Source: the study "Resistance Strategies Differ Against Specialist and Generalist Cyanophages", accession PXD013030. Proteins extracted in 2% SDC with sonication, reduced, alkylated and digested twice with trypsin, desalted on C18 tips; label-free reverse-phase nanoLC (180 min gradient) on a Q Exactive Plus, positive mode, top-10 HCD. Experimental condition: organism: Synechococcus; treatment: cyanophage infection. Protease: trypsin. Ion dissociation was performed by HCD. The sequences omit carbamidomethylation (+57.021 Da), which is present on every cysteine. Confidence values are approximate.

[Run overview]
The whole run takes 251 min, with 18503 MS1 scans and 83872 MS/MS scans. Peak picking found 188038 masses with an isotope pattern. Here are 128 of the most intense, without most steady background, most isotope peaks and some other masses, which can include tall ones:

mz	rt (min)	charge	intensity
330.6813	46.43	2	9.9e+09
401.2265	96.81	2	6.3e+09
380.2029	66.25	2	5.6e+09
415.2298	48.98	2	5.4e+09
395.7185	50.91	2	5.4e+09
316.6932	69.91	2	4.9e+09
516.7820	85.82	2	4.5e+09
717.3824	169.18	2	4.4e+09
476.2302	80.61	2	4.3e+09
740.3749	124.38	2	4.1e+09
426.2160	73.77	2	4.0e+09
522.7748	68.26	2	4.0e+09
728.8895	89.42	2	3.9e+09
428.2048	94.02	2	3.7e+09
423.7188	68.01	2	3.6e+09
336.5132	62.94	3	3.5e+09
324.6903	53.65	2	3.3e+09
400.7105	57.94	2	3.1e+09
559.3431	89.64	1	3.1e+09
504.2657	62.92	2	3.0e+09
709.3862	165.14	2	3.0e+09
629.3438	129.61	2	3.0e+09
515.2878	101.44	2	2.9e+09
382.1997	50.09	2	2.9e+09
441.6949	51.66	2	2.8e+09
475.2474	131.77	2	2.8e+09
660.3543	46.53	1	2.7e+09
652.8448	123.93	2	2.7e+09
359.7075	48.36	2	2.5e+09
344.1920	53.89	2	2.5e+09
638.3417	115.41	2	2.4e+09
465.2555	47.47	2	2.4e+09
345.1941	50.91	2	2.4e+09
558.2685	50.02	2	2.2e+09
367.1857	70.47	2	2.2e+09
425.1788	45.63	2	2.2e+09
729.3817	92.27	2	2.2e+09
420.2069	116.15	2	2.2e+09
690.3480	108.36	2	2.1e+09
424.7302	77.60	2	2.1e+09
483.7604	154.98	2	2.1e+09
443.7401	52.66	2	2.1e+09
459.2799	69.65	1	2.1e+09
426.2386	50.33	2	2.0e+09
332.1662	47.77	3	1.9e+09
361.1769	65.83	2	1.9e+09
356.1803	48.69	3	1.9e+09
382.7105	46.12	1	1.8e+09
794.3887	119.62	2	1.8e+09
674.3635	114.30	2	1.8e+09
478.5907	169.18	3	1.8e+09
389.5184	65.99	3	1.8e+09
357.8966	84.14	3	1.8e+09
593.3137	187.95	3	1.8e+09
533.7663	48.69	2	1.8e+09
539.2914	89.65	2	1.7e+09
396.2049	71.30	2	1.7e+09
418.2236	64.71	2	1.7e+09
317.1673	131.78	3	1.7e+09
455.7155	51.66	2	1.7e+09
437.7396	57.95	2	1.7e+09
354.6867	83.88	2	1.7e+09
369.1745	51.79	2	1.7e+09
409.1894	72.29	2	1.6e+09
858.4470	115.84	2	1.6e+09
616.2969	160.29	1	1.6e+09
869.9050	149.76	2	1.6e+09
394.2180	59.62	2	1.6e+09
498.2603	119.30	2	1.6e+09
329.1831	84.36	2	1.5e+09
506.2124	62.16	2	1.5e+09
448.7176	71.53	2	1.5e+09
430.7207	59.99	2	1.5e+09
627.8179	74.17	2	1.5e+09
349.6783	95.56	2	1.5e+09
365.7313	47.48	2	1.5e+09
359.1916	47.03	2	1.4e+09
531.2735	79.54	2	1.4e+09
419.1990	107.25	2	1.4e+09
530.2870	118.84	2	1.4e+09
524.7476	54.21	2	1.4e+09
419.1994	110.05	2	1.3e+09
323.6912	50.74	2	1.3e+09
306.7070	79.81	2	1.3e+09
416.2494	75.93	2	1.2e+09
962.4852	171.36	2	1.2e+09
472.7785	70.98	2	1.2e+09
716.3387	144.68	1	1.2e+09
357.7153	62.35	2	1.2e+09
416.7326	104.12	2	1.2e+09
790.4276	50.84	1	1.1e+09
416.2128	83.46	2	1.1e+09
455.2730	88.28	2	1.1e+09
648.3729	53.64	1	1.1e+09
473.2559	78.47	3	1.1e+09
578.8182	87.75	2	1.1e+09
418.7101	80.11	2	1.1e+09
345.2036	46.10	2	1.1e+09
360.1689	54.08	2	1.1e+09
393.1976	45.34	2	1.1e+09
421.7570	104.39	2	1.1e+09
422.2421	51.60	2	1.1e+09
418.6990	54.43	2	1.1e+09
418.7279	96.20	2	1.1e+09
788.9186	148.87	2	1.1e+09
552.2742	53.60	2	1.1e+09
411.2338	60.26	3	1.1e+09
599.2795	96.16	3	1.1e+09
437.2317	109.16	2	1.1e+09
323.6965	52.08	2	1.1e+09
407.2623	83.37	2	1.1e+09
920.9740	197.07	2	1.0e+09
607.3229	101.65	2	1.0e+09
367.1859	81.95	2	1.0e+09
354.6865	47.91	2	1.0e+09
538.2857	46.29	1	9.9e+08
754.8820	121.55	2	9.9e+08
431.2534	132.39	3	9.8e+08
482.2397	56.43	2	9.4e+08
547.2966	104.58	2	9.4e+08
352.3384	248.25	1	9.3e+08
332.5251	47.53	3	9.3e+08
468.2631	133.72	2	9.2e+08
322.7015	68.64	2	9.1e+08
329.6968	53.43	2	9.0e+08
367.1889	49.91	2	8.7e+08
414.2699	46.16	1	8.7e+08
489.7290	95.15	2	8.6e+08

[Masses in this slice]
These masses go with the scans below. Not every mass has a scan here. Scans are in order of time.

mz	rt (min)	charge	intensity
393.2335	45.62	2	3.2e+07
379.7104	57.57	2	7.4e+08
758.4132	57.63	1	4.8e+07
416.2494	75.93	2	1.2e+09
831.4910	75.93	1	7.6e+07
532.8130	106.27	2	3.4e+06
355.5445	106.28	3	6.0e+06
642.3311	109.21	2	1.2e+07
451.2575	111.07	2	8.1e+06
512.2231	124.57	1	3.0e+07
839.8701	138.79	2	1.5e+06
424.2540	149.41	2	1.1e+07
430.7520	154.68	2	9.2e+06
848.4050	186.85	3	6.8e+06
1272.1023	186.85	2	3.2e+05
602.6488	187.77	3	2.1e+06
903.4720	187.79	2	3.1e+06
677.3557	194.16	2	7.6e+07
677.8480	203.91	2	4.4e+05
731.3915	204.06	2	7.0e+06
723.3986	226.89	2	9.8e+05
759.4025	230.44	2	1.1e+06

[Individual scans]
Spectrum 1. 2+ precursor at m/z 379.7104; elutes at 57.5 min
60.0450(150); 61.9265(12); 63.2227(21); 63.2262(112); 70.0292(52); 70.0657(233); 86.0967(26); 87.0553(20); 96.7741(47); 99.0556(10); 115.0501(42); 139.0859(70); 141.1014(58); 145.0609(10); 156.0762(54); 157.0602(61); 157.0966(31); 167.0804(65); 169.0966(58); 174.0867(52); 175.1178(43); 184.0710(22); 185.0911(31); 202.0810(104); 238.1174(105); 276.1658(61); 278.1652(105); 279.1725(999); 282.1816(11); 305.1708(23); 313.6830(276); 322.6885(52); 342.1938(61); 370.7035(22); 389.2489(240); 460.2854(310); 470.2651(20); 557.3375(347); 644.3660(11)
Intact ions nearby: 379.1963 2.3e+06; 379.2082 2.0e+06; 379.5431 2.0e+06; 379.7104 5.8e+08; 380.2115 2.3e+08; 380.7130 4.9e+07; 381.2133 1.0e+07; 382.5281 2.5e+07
Peak identities:
175.1178  y(1) +R
276.1658  y(2) +T
389.2489  y(3) +L
460.2854  y(4) +A
557.3375  y(5) +P
279.1725  y(5)²⁺
644.3660  y(6) +S
322.6885  y(6)²⁺
115.0501  b(2) +GG
202.0810  b(3) +S
313.6830  y(6)-H2O²⁺
342.1938  y(7)-H2O²⁺
184.0710  b(3)-H2O
87.0553  a(2)
174.0867  a(3)
370.7035  parent-H2O²⁺
141.1014  PA-CO internal
145.0609  GS internal
157.0966  SP-CO internal
167.0804  SP-H2O internal
169.0966  PA internal
185.0911  SP internal
282.1816  PAL internal
60.0450  S immonium
70.0657  P immonium
86.0967  L/I immonium
Possible peptides:
* GGSPALTR - secure, 99%

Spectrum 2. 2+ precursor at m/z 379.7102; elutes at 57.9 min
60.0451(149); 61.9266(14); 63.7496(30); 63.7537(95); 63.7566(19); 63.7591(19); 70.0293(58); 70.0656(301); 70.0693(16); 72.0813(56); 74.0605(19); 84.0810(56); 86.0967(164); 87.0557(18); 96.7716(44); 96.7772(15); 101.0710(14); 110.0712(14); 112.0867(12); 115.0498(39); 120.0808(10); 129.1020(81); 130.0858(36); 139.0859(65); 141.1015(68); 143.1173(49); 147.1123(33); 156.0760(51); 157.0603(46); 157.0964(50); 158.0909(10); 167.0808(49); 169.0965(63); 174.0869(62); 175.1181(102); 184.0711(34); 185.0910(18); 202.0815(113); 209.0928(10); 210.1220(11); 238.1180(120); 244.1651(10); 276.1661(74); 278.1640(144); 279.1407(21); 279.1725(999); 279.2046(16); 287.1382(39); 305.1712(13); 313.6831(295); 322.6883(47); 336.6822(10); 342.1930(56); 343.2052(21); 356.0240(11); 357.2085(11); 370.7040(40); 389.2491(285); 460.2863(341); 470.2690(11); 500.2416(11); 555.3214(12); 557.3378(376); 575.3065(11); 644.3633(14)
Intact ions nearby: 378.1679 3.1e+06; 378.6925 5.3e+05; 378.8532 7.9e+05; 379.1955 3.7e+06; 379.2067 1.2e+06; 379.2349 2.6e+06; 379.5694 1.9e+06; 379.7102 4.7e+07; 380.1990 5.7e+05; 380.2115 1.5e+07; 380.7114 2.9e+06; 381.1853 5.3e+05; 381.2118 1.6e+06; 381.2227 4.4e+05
The same precursor as scan 1 and at about the same time. The peaks in common include scan 1's y(1), y(2), y(3), y(4), y(5), y(5)²⁺, y(6) and y(6)²⁺.
Peak identities:
175.1181  y(1) +R
276.1661  y(2) +T
389.2491  y(3) +L
460.2863  y(4) +A
557.3378  y(5) +P
279.1725  y(5)²⁺
644.3633  y(6) +S
322.6883  y(6)²⁺
115.0498  b(2) +GG
202.0815  b(3) +S
158.0909  y(1)-NH3
313.6831  y(6)-H2O²⁺
342.1930  y(7)-H2O²⁺
184.0711  b(3)-H2O
87.0557  a(2)
174.0869  a(3)
370.7040  parent-H2O²⁺
141.1015  PA-CO internal
157.0964  SP-CO internal
167.0808  SP-H2O internal
169.0965  PA internal
185.0910  SP internal
60.0451  S immonium
70.0656  P immonium
74.0605  T immonium
86.0967  L/I immonium
112.0867  R-NH3 immonium
Possible peptides:
* GGSPALTR - secure, 99%

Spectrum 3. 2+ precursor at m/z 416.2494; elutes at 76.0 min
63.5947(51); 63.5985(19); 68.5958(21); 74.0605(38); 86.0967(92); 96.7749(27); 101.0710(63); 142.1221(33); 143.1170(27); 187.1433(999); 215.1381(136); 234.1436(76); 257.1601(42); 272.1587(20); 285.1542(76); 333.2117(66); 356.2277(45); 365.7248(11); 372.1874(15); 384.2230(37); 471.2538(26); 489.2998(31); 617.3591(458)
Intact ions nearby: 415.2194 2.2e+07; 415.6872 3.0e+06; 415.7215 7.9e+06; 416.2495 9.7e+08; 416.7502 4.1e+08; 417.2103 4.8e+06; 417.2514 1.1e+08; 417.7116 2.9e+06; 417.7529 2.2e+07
Peak identities:
234.1436  y(2) +SK
333.2117  y(3) +V
489.2998  y(5) +GV
617.3591  y(7) +GA
365.7248  y(8)²⁺ +I
215.1381  b(2) +TI
272.1587  b(3) +G
74.0605  a(1)
187.1433  a(2)
285.1542  GAGV internal
86.0967  L/I immonium
Possible peptides:
* TIGAGVVSK - secure, 99%

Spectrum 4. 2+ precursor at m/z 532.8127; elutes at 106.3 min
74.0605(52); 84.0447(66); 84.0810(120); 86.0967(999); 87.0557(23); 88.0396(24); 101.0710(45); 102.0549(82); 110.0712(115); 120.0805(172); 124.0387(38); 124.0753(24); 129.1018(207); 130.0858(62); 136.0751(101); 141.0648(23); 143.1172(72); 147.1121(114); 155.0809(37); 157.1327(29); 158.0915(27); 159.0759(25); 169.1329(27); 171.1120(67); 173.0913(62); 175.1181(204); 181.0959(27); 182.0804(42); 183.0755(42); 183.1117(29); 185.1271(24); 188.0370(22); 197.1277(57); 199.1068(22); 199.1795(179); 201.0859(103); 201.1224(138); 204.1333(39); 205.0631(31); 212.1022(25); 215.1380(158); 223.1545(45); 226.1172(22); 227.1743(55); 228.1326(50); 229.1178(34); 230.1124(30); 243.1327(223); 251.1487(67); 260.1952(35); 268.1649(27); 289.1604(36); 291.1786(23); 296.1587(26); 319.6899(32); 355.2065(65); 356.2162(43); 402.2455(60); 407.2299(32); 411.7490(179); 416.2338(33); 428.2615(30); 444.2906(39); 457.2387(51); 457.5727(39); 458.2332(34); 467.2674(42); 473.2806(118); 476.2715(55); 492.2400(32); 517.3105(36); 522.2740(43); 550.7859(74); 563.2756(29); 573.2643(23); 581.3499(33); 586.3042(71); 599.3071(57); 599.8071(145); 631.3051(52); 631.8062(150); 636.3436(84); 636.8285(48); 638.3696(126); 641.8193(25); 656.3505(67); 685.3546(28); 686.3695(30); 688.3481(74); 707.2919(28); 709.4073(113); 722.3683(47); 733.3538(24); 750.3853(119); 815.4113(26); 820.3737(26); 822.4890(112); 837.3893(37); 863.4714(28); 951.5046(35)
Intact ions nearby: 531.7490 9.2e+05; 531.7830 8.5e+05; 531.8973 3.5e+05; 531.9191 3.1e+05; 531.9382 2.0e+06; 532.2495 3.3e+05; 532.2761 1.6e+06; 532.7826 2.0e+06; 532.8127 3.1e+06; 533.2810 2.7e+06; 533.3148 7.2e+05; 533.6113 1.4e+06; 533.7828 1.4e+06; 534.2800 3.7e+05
Peak identities:
175.1181  y(1) +R
444.2906  y(4) +AVV
581.3499  y(5) +H
291.1786  y(5)²⁺
638.3696  y(6) +G
319.6899  y(6)²⁺
709.4073  y(7) +A
355.2065  y(7)²⁺
822.4890  y(8) +L
411.7490  y(8)²⁺
476.2715  y(9)²⁺ +E
243.1327  b(2) +LE
356.2162  b(3) +L
158.0915  y(1)-NH3
467.2674  y(9)-H2O²⁺
215.1380  a(2)
84.0447  E-H2O immonium
86.0967  L/I immonium
102.0549  E immonium
110.0712  H immonium
Possible peptides:
* LELAGHAVVR - secure, 99%

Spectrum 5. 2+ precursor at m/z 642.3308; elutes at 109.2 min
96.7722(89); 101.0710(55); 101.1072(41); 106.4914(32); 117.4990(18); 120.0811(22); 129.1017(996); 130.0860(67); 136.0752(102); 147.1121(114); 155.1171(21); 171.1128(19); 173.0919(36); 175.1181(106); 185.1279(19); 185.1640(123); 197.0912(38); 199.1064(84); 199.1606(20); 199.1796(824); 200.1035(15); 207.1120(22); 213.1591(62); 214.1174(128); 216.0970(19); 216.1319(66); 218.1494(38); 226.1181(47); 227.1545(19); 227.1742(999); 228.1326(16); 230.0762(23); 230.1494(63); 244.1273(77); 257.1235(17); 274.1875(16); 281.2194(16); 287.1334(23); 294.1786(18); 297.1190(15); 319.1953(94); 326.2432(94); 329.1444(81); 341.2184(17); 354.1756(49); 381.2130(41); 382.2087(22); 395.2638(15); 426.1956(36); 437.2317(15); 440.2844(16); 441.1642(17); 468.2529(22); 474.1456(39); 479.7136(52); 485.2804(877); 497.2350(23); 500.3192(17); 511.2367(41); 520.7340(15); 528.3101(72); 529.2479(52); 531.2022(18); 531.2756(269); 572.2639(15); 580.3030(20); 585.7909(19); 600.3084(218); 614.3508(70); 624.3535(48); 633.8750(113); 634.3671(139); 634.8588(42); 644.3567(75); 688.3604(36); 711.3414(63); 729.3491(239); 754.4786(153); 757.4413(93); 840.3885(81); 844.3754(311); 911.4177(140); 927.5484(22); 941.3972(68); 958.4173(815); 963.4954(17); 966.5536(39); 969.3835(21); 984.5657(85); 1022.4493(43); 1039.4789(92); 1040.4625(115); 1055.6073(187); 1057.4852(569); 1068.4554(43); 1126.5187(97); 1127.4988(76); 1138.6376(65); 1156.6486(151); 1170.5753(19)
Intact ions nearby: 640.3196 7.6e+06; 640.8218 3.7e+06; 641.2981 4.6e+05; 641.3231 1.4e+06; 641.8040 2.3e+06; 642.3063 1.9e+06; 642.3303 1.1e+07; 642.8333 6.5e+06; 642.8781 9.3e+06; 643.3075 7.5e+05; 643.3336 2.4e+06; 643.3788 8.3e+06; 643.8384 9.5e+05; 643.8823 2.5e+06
Peak identities:
175.1181  y(1) +R
274.1875  y(2) +V
485.2804  y(4) +PN
600.3084  y(5) +D
729.3491  y(6) +E
844.3754  y(7) +D
958.4173  y(8) +N
479.7136  y(8)²⁺
1057.4852  y(9) +V
529.2479  y(9)²⁺
1170.5753  y(10) +L
585.7909  y(10)²⁺
227.1742  b(2) +LL
326.2432  b(3) +V
440.2844  b(4) +N
468.2529  y(4)-NH3
711.3414  y(6)-H2O
941.3972  y(8)-NH3
1039.4789  y(9)-H2O
1040.4625  y(9)-NH3
520.7340  y(9)-NH3²⁺
199.1796  a(2)
185.1640  LV-CO internal
213.1591  LV internal
214.1174  VN internal
230.0762  ND internal
329.1444  VND internal
426.1956  DPNV internal
474.1456  NDED internal
Possible peptides:
* LLVNDEDPNVR - secure, 99%

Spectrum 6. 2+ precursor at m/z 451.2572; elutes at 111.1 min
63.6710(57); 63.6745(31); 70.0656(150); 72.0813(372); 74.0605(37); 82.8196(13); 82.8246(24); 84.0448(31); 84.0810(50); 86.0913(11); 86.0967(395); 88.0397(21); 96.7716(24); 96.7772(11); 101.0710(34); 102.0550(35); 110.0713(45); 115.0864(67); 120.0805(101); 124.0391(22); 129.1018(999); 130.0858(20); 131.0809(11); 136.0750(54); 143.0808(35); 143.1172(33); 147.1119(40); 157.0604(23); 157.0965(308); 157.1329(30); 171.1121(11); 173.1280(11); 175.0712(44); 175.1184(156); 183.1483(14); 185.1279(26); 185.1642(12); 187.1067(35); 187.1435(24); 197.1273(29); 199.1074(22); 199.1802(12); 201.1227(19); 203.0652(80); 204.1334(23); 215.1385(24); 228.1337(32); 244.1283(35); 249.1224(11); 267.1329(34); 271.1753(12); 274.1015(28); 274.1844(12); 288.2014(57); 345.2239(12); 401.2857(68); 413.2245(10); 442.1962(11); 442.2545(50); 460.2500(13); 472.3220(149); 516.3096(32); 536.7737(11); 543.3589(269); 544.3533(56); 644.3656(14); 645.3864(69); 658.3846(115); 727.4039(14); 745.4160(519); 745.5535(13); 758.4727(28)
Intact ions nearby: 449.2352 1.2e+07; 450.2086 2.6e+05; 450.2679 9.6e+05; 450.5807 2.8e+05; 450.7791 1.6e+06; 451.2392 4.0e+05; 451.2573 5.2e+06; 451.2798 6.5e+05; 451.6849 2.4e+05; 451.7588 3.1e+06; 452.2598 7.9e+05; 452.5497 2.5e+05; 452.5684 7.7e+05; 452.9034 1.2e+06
Peak identities:
175.1184  y(1) +R
288.2014  y(2) +L
401.2857  y(3) +L
472.3220  y(4) +A
543.3589  y(5) +A
658.3846  y(6) +D
745.4160  y(7) +S
157.0965  b(2) +GV
244.1283  b(3) +S
271.1753  y(2)-NH3
129.1018  a(2)
442.2545  parent-H2O²⁺
115.0864  AA-CO internal
143.0808  AA internal
157.1329  AL-CO internal
175.0712  SD-CO internal
185.1279  AL internal
187.1067  VS internal
203.0652  SD internal
274.1015  SDA internal
72.0813  V immonium
86.0967  L/I immonium
88.0397  D immonium
Possible peptides:
* GVSDAALLR - secure, 99%

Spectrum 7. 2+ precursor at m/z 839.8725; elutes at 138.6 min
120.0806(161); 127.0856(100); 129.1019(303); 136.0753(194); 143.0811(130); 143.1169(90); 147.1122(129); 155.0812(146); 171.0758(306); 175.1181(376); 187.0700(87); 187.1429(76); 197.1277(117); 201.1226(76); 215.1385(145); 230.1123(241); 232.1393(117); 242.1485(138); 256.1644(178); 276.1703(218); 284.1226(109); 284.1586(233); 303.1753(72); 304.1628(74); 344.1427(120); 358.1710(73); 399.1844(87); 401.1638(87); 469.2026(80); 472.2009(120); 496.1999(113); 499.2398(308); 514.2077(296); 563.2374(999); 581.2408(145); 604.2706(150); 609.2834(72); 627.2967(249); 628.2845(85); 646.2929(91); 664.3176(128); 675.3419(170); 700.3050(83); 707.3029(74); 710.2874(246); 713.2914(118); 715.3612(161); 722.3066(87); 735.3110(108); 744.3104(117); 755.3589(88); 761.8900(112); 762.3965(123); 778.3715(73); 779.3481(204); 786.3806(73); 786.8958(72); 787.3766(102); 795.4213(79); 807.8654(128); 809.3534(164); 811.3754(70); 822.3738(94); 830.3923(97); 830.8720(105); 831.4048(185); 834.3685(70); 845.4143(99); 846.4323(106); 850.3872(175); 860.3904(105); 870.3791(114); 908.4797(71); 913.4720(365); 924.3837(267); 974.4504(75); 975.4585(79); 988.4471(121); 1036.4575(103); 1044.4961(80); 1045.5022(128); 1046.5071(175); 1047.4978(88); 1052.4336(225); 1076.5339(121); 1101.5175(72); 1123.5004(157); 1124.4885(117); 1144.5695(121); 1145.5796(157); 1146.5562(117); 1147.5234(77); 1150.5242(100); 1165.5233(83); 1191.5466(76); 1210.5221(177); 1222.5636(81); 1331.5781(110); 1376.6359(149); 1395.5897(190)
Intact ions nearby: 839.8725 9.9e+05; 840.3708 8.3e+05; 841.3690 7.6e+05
Peak identities:
175.1181  y(1) +R
664.3176  y(5)
779.3481  y(6) +N[Deamidated]
850.3872  y(7) +A
1036.4575  y(8) +W
1123.5004  y(9) +S
1210.5221  y(10) +S
1395.5897  y(12) +GQ
155.0812  b(2) +GP
284.1226  b(3) +E
469.2026  b(5) +GQ
786.3806  y(7)-CH4SO
127.0856  a(2)
807.8654  parent-CH4SO²⁺
830.8720  parent-H2O²⁺
Possible peptides:
* GPEGQSSWAN[Deamidated]GWVM[Oxidation]R - favoured, 70%
* GPEGQSSWAN[Deamidated]GW[Oxidation]VMR - outside chance, 20%
The doubt is over which residue is modified.

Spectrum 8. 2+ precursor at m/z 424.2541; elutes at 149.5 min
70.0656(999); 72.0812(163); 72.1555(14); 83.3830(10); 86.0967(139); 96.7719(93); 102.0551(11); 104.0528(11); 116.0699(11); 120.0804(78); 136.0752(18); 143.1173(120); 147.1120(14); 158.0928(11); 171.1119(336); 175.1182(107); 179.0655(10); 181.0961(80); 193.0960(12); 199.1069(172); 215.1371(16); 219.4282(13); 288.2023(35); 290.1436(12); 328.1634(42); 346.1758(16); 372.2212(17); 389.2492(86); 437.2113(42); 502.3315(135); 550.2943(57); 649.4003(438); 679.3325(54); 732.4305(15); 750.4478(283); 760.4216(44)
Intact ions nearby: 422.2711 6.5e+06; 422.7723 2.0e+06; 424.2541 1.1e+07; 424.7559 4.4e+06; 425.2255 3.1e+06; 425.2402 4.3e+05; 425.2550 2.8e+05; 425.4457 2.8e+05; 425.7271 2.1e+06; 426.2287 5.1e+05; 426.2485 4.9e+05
Peak identities:
175.1182  y(1) +R
288.2023  y(2) +L
389.2492  y(3) +T
502.3315  y(4) +L
649.4003  y(5) +F
750.4478  y(6) +T
199.1069  b(2) +PT
346.1758  b(3) +F
158.0928  y(1)-NH3
372.2212  y(3)-NH3
732.4305  y(6)-H2O
181.0961  b(2)-H2O
328.1634  b(3)-H2O
171.1119  a(2)
215.1371  LT internal
70.0656  P immonium
86.0967  L/I immonium
120.0804  F immonium
Possible peptides:
* PTFLTLR - secure, 99%

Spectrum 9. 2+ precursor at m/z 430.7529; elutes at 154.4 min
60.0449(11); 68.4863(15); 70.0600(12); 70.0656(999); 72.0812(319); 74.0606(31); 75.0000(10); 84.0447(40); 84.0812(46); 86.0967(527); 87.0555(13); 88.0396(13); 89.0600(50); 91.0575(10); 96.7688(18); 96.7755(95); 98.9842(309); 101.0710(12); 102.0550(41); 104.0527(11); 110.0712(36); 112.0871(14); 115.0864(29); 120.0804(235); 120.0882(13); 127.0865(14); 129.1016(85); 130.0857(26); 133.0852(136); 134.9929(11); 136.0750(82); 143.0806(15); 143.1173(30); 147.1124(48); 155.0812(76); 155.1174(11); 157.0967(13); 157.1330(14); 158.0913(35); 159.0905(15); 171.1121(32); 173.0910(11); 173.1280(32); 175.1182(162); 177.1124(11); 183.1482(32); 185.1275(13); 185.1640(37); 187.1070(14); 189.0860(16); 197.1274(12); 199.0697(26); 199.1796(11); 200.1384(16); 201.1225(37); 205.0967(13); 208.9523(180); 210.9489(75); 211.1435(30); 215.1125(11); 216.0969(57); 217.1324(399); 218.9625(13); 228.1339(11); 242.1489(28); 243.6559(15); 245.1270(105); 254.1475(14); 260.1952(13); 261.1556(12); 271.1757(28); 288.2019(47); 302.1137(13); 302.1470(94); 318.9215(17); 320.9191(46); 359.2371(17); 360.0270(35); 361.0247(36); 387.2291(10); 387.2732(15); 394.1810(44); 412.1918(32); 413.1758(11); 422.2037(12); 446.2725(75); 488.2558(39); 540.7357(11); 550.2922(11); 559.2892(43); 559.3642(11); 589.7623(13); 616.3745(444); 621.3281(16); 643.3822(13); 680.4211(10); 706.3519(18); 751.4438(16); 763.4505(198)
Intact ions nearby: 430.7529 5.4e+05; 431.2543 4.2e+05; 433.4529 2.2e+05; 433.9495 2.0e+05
Peak identities:
175.1182  y(1) +R
288.2019  y(2) +L
359.2371  y(3) +A
446.2725  y(4) +S
559.3642  y(5) +L
616.3745  y(6) +G
763.4505  y(7) +F
245.1270  b(2) +PF
302.1470  b(3) +G
158.0913  y(1)-NH3
271.1757  y(2)-NH3
217.1324  a(2)
143.1173  GL-CO internal
157.1330  AL-CO internal
171.1121  GL internal
173.1280  LS-CO internal
185.1275  AL internal
201.1225  LS internal
205.0967  FG internal
60.0449  S immonium
70.0656  P immonium
86.0967  L/I immonium
112.0871  R-NH3 immonium
120.0804  F immonium
Possible peptides:
* PFGLSALR - secure, 99%

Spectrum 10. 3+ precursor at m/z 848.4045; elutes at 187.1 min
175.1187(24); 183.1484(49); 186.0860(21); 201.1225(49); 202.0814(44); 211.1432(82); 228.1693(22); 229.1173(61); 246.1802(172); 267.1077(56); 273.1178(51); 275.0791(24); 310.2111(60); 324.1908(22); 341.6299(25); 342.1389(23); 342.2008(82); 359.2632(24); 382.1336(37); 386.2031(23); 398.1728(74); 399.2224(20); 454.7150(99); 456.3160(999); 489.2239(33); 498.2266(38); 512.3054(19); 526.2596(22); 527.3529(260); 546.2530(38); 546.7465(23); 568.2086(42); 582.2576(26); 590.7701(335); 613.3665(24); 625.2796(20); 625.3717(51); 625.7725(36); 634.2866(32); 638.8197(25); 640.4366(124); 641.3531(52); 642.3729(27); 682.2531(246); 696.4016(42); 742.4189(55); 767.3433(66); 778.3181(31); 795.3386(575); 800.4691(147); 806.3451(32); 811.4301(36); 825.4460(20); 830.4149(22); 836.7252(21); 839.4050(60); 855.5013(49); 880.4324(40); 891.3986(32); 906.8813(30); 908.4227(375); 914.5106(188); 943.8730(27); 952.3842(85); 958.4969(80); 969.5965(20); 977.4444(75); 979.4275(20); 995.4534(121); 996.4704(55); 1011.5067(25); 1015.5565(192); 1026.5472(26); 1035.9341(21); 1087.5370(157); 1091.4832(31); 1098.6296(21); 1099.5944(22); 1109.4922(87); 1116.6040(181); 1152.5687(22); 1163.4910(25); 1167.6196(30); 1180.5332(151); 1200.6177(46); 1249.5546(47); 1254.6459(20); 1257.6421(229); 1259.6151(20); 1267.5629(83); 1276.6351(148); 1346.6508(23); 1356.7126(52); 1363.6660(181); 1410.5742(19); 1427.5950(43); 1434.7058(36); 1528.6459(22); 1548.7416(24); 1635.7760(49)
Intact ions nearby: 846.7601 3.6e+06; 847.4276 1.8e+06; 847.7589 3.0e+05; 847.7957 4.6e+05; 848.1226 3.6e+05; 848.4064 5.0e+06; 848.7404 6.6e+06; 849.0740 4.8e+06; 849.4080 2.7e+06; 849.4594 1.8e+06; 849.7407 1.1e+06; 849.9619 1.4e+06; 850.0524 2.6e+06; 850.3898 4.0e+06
Peak identities:
246.1802  y(2) +VK
359.2632  y(3) +I
456.3160  y(4) +P
527.3529  y(5) +A
640.4366  y(6) +L
800.4691  y(7) +C
914.5106  y(8) +N
1015.5565  y(9) +T
1116.6040  y(10) +T
1276.6351  y(11) +C
638.8197  y(11)²⁺
1363.6660  y(12) +S
1434.7058  y(13) +A
1548.7416  y(14) +N
1635.7760  y(15) +S
267.1077  b(2) +HE
382.1336  b(3) +D
568.2086  b(4) +W
682.2531  b(5) +N
341.6299  b(5)²⁺
795.3386  b(6) +I
398.1728  b(6)²⁺
908.4227  b(7) +L
454.7150  b(7)²⁺
995.4534  b(8) +S
498.2266  b(8)²⁺
1109.4922  b(9) +N
1180.5332  b(10) +A
590.7701  b(10)²⁺
1267.5629  b(11) +S
634.2866  b(11)²⁺
1427.5950  b(12) +C
1528.6459  b(13) +T
952.3842  b(16)²⁺ +TNC
228.1693  y(2)-H2O
1259.6151  y(11)-NH3
1346.6508  y(12)-NH3
778.3181  b(6)-NH3
891.3986  b(7)-NH3
977.4444  b(8)-H2O
489.2239  b(8)-H2O²⁺
1091.4832  b(9)-H2O
582.2576  b(10)-NH3²⁺
1249.5546  b(11)-H2O
625.2796  b(11)-H2O²⁺
625.7725  b(11)-NH3²⁺
1410.5742  b(12)-NH3
806.3451  b(14)-H2O²⁺
943.8730  b(16)-NH3²⁺
1035.9341  b(18)-NH3²⁺
767.3433  a(6)
880.4324  a(7)
183.1484  PI-CO internal
186.0860  NA internal
201.1225  LS internal
202.0814  SN internal
211.1432  PI internal
273.1178  SNA internal
275.0791  NC internal
310.2111  PIV internal
386.2031  LSNA internal
Possible peptides:
* HEDWNILSNASCTTNCLAPIVK - secure, 99%

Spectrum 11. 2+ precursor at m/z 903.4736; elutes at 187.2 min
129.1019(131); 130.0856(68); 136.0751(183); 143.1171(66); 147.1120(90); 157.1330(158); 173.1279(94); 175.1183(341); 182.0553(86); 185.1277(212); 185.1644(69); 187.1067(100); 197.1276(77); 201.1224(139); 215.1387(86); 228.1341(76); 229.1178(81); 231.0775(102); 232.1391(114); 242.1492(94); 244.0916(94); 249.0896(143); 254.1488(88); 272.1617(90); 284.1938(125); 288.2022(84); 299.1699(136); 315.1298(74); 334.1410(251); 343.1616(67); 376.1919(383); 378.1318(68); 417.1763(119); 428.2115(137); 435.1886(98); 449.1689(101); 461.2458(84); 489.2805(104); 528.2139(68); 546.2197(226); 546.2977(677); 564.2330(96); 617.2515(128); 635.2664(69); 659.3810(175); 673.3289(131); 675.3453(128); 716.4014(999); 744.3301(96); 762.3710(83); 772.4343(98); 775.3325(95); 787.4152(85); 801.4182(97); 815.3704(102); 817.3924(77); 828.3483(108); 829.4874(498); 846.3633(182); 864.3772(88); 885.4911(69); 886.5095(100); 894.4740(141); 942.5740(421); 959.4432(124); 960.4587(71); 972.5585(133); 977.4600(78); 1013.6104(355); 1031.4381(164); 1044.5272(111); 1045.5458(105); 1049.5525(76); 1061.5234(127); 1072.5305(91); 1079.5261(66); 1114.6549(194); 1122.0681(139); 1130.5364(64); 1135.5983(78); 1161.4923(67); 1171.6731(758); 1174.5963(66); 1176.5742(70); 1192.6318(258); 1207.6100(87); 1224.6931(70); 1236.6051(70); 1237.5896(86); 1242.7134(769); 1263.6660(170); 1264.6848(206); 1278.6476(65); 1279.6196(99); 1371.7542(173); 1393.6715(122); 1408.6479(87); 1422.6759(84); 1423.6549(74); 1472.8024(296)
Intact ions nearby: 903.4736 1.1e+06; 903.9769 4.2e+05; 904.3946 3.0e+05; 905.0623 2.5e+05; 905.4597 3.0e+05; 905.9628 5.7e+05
Peak identities:
175.1183  y(1) +R
232.1391  y(2) +G
376.1919  y(4) +GS
489.2805  y(5) +I
546.2977  y(6) +G
659.3810  y(7) +I
716.4014  y(8) +G
829.4874  y(9) +L
942.5740  y(10) +L
1013.6104  y(11) +A
1114.6549  y(12) +T
1171.6731  y(13) +G
1242.7134  y(14) +A
1371.7542  y(15) +E
1472.8024  y(16) +T
187.1067  b(2) +SV
334.1410  b(3) +M[Oxidation]
435.1886  b(4) +T
564.2330  b(5) +E
635.2664  b(6) +A
864.3772  b(9) +GTA
977.4600  b(10) +L
1224.6931  y(14)-H2O
801.4182  y(17)-H2O²⁺
417.1763  b(4)-H2O
546.2197  b(5)-H2O
617.2515  b(6)-H2O
775.3325  b(8)-H2O
846.3633  b(9)-H2O
959.4432  b(10)-H2O
1072.5305  b(11)-H2O
894.4740  parent-H2O²⁺
157.1330  AL-CO internal
185.1277  AL internal
228.1341  GIG internal
231.0775  M[Oxidation]T-H2O internal
249.0896  M[Oxidation]T internal
284.1938  LLG internal
378.1318  M[Oxidation]TE internal
449.1689  M[Oxidation]TEA internal
Possible peptides:
* SVM[Oxidation]TEAGTALLGIGIGSGR - secure, 99%

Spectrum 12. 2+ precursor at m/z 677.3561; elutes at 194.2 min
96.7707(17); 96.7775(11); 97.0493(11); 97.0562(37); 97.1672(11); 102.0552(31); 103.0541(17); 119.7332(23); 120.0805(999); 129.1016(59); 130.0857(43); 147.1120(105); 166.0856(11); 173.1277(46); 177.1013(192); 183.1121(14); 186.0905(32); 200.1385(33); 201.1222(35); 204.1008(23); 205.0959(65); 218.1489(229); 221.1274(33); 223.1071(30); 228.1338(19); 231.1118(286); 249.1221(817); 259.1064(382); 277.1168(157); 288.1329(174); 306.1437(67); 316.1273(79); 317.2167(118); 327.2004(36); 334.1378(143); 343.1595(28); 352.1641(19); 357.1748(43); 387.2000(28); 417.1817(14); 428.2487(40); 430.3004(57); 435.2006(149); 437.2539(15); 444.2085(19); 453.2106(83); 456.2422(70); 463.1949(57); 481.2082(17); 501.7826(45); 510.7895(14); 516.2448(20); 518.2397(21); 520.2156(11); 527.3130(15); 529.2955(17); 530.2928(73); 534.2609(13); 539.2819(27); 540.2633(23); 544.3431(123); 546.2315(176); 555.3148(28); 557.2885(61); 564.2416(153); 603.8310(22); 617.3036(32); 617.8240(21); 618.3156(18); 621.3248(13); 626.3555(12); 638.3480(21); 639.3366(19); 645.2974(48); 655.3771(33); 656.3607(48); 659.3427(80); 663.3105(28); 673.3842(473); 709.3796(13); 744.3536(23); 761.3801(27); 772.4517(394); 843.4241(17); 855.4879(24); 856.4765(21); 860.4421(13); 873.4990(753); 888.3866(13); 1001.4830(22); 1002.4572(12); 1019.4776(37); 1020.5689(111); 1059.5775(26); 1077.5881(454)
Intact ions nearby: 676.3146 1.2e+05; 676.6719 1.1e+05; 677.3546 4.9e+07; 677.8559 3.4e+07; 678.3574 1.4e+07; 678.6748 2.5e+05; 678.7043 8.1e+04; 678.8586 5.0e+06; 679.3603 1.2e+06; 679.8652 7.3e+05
Peak identities:
147.1120  y(1) +K
218.1489  y(2) +A
317.2167  y(3) +V
430.3004  y(4) +L
544.3431  y(5) +N
673.3842  y(6) +E
772.4517  y(7) +V
873.4990  y(8) +T
437.2539  y(8)²⁺
1020.5689  y(9) +F
510.7895  y(9)²⁺
1077.5881  y(10) +G
277.1168  b(2) +EF
334.1378  b(3) +G
481.2082  b(4) +F
129.1016  y(1)-H2O
130.0857  y(1)-NH3
200.1385  y(2)-H2O
201.1222  y(2)-NH3
527.3130  y(5)-NH3
655.3771  y(6)-H2O
656.3607  y(6)-NH3
855.4879  y(8)-H2O
856.4765  y(8)-NH3
428.2487  y(8)-H2O²⁺
501.7826  y(9)-H2O²⁺
1059.5775  y(10)-H2O
530.2928  y(10)-H2O²⁺
603.8310  y(11)-H2O²⁺
259.1064  b(2)-H2O
316.1273  b(3)-H2O
463.1949  b(4)-H2O
564.2416  b(5)-H2O
663.3105  b(6)-H2O
1019.4776  b(9)-H2O
102.0552  a(1)
249.1221  a(2)
306.1437  a(3)
453.2106  a(4)
177.1013  FG-CO internal
205.0959  FG internal
228.1338  NL internal
327.2004  NLV internal
343.1595  VEN internal
352.1641  FGF internal
357.1748  ENL internal
444.2085  TVEN internal
456.2422  VENL internal
120.0805  F immonium
Possible peptides:
* EFGFTVENLVAK - secure, 99%

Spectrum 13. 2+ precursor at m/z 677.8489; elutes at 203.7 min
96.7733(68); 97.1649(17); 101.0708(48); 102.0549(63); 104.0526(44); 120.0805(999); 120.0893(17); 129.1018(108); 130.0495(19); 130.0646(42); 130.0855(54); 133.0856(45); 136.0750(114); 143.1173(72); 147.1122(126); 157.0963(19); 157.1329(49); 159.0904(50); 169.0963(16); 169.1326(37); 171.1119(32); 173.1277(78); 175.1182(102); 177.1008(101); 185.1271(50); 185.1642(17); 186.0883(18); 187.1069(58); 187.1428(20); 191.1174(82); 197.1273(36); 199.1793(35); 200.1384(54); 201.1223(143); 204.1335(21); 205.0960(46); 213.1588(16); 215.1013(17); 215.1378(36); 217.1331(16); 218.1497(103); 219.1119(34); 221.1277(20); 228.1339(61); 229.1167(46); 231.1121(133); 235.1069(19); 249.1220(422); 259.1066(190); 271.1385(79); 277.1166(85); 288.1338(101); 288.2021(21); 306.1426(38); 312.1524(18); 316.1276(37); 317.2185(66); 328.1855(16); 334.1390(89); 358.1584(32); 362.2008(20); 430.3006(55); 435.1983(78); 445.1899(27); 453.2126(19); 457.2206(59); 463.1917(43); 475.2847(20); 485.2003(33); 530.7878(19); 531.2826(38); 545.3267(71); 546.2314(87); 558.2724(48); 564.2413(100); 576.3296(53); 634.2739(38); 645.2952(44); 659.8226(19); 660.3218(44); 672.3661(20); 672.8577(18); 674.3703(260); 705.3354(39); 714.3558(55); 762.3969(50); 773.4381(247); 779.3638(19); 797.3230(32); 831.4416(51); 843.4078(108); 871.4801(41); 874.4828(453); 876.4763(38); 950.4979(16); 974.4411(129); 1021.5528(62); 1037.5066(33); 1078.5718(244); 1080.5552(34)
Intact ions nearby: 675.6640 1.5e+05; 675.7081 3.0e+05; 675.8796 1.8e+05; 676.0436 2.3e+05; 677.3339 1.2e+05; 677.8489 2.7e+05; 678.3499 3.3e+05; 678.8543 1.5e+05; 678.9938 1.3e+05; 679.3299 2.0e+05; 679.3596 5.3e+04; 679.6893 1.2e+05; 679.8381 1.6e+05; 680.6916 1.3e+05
Compared with scan 12, this peptide measures about 0.99 Da heavier. Recurring here: that scan's b(2), b(3), y(1), y(2), y(3) and y(4). Moved by the same mass: that scan's y(5) to 545.3267, y(6) to 674.3703, y(7) to 773.4381, y(8) to 874.4828, y(9) to 1021.5528.
Peak identities:
147.1122  y(1) +K
218.1497  y(2) +A
317.2185  y(3) +V
430.3006  y(4) +L
545.3267  y(5) +N[Deamidated]
674.3703  y(6) +E
773.4381  y(7) +V
874.4828  y(8) +T
1021.5528  y(9) +F
1078.5718  y(10) +G
277.1166  b(2) +EF
334.1390  b(3) +G
129.1018  y(1)-H2O
130.0855  y(1)-NH3
200.1384  y(2)-H2O
201.1223  y(2)-NH3
530.7878  y(10)-H2O²⁺
531.2826  y(10)-NH3²⁺
259.1066  b(2)-H2O
316.1276  b(3)-H2O
463.1917  b(4)-H2O
564.2413  b(5)-H2O
102.0549  a(1)
249.1220  a(2)
306.1426  a(3)
143.1173  VA-CO internal
171.1119  VA internal
177.1008  FG-CO internal
185.1642  LV-CO internal
205.0960  FG internal
213.1588  LV internal
229.1167  VE internal
328.1855  N[Deamidated]LV internal
358.1584  EN[Deamidated]L internal
445.1899  TVEN[Deamidated] internal
453.2126  FGFT internal
120.0805  F immonium
Possible peptides:
* EFGFTVEN[Deamidated]LVAK - secure, 99%

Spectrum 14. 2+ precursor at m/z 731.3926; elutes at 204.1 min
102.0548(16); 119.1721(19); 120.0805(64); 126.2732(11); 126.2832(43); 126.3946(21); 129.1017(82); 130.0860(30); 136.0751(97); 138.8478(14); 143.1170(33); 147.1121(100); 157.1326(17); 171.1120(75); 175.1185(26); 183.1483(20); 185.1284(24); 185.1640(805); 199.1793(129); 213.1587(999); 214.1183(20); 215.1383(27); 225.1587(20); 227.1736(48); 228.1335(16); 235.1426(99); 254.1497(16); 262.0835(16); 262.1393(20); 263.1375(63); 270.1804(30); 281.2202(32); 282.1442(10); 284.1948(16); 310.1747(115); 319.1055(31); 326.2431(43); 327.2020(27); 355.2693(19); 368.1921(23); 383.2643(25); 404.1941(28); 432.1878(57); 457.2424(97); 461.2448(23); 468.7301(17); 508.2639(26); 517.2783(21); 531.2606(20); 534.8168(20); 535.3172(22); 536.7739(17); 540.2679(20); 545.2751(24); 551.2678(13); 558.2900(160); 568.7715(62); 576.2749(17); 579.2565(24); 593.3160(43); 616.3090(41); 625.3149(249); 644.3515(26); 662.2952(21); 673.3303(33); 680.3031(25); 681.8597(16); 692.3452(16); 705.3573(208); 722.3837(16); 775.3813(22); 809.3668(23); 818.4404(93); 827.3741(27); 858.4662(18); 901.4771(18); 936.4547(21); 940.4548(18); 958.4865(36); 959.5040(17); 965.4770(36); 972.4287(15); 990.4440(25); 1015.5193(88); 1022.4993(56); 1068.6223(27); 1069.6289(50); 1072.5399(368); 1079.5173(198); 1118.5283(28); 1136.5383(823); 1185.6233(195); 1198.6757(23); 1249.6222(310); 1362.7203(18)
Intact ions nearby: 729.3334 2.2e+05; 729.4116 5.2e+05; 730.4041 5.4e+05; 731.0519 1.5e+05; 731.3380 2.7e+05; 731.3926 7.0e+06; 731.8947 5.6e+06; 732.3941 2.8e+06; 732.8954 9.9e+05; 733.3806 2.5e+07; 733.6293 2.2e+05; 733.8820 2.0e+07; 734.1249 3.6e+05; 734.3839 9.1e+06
Peak identities:
147.1121  y(1) +K
310.1747  y(2) +Y
457.2424  y(3) +F
558.2900  y(4) +T
705.3573  y(5) +F
818.4404  y(6) +I
965.4770  y(7) +M[Oxidation]
1022.4993  y(8) +G
1079.5173  y(9) +G
540.2679  y(9)²⁺
1136.5383  y(10) +G
568.7715  y(10)²⁺
1249.6222  y(11) +I
625.3149  y(11)²⁺
681.8597  y(12)²⁺ +L
213.1587  b(2) +VL
326.2431  b(3) +I
383.2643  b(4) +G
129.1017  y(1)-H2O
130.0860  y(1)-NH3
901.4771  y(7)-CH4SO
1015.5193  y(9)-CH4SO
508.2639  y(9)-CH4SO²⁺
531.2606  y(9)-H2O²⁺
1072.5399  y(10)-CH4SO
1118.5283  y(10)-H2O
536.7739  y(10)-CH4SO²⁺
1185.6233  y(11)-CH4SO
593.3160  y(11)-CH4SO²⁺
616.3090  y(11)-H2O²⁺
185.1640  a(2)
355.2693  a(4)
722.3837  parent-H2O²⁺
143.1170  IG-CO internal
171.1120  IG internal
199.1793  LI-CO internal
227.1736  LI internal
228.1335  IGG internal
262.0835  GGM[Oxidation] internal
284.1948  LIG internal
319.1055  GGGM[Oxidation] internal
120.0805  F immonium
136.0751  Y immonium
Possible peptides:
* VLIGGGM[Oxidation]IFTFYK - secure, 99%

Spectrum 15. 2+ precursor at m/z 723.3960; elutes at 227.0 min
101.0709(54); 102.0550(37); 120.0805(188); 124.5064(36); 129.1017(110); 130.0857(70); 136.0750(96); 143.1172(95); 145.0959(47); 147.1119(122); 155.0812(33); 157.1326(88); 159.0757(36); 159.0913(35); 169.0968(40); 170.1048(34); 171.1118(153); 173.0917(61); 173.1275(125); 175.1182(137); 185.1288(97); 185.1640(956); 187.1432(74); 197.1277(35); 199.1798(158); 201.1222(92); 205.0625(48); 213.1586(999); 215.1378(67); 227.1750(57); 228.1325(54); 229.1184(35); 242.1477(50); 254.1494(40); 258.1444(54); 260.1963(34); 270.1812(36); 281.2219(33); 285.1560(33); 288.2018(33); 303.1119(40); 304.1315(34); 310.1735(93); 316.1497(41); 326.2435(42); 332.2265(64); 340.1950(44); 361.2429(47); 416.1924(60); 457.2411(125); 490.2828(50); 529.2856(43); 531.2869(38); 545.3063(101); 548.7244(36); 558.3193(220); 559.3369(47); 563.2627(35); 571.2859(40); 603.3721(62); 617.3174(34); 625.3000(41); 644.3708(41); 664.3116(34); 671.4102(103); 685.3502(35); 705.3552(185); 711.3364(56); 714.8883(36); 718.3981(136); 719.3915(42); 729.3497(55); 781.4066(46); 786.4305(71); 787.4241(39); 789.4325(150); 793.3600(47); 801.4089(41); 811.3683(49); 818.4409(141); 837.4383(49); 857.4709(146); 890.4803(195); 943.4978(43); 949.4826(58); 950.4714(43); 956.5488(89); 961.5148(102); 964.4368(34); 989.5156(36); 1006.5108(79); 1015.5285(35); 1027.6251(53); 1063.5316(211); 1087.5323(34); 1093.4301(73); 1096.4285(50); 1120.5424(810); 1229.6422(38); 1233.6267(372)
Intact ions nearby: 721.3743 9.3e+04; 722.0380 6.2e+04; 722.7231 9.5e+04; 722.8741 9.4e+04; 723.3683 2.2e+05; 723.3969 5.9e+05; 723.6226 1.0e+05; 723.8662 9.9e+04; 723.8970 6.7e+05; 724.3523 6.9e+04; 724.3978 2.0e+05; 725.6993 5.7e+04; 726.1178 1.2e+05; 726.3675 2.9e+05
Against scan 14, the neutral mass is about 15.99 Da lighter. Shared peaks include scan 14's b(2), b(3), y(1), y(2), y(3), y(5) and y(6). Shifted by that mass: that scan's y(7) to 949.4826, y(8) to 1006.5108, y(9) to 1063.5316, y(10) to 1120.5424, y(11) to 1233.6267.
Peak identities:
147.1119  y(1) +K
310.1735  y(2) +Y
457.2411  y(3) +F
705.3552  y(5) +FT
818.4409  y(6) +I
949.4826  y(7) +M
1006.5108  y(8) +G
1063.5316  y(9) +G
1120.5424  y(10) +G
1233.6267  y(11) +I
617.3174  y(11)²⁺
213.1586  b(2) +VL
326.2435  b(3) +I
129.1017  y(1)-H2O
130.0857  y(1)-NH3
801.4089  y(6)-NH3
185.1640  a(2)
714.8883  parent-NH3²⁺
143.1172  IG-CO internal
171.1118  IG internal
199.1798  LI-CO internal
227.1750  LI internal
228.1325  IGG internal
285.1560  IGGG internal
303.1119  GGGM internal
120.0805  F immonium
136.0750  Y immonium
Possible peptides:
* VLIGGGMIFTFYK - secure, 99%

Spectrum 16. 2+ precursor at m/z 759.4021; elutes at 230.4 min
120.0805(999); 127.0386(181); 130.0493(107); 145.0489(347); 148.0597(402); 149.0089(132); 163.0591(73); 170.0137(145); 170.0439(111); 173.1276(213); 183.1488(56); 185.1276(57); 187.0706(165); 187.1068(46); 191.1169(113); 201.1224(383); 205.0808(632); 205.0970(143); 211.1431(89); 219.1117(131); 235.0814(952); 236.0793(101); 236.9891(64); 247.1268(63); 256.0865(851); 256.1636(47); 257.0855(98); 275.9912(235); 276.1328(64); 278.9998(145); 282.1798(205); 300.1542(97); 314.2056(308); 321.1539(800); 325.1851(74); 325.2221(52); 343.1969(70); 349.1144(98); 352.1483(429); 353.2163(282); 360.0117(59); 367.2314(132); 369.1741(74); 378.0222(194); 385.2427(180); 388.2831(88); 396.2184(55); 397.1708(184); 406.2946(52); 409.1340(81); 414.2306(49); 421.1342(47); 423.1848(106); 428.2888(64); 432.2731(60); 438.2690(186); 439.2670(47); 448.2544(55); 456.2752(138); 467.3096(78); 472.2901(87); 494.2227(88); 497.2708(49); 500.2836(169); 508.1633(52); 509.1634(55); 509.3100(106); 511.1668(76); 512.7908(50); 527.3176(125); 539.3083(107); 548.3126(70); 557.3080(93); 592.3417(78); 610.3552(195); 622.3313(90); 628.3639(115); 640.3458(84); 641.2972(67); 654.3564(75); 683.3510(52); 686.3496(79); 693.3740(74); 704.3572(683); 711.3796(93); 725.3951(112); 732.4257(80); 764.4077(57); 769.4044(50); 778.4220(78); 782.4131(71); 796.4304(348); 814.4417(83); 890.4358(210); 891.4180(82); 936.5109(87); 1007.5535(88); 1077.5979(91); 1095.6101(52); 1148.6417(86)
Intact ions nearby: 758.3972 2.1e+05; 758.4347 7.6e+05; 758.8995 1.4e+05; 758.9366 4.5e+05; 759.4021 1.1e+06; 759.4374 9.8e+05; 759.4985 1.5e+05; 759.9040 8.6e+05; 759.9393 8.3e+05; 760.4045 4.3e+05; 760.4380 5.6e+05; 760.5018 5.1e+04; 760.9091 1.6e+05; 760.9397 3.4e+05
Peak identities:
148.0597  y(1) +E
205.0808  y(2) +G
352.1483  y(3) +F
423.1848  y(4) +A
494.2227  y(5) +A
704.3572  y(7) +PL
890.4358  y(8) +W
201.1224  b(2) +SL
314.2056  b(3) +L
385.2427  b(4) +A
456.2752  b(5) +A
527.3176  b(6) +A
628.3639  b(7) +T
814.4417  b(8) +W
1095.6101  b(11) +PLA
130.0493  y(1)-H2O
187.0706  y(2)-H2O
686.3496  y(7)-H2O
367.2314  b(4)-H2O
438.2690  b(5)-H2O
509.3100  b(6)-H2O
610.3552  b(7)-H2O
796.4304  b(8)-H2O
1077.5979  b(11)-H2O
1148.6417  b(12)-H2O
173.1276  a(2)
183.1488  PL-CO internal
185.1276  LA internal
191.1169  AF-CO internal
205.0970  FG internal
211.1431  PL internal
219.1117  AF internal
256.1636  LAA internal
276.1328  AFG internal
282.1798  PLA internal
353.2163  PLAA internal
500.2836  PLAAF internal
557.3080  PLAAFG internal
120.0805  F immonium
Possible peptides:
* SLLAAATWPLAAFGE - secure, 99%

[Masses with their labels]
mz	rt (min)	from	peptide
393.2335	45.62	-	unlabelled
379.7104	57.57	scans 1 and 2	GGSPALTR
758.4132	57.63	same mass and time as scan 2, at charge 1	GGSPALTR
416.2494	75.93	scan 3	TIGAGVVSK
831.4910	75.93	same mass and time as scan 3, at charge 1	TIGAGVVSK
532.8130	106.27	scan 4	LELAGHAVVR
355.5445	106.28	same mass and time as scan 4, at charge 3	LELAGHAVVR
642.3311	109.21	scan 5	LLVNDEDPNVR
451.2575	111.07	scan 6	GVSDAALLR
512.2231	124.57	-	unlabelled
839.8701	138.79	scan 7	GPEGQSSWAN[Deamidated]GWVM[Oxidation]R (site uncertain)
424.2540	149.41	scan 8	PTFLTLR
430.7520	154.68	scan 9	PFGLSALR
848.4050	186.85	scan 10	HEDWNILSNASCTTNCLAPIVK
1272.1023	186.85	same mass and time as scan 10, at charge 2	HEDWNILSNASCTTNCLAPIVK
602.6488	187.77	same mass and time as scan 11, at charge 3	SVM[Oxidation]TEAGTALLGIGIGSGR
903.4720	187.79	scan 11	SVM[Oxidation]TEAGTALLGIGIGSGR
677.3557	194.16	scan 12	EFGFTVENLVAK
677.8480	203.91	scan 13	EFGFTVEN[Deamidated]LVAK
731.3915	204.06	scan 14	VLIGGGM[Oxidation]IFTFYK
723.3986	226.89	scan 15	VLIGGGMIFTFYK
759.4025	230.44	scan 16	SLLAAATWPLAAFGE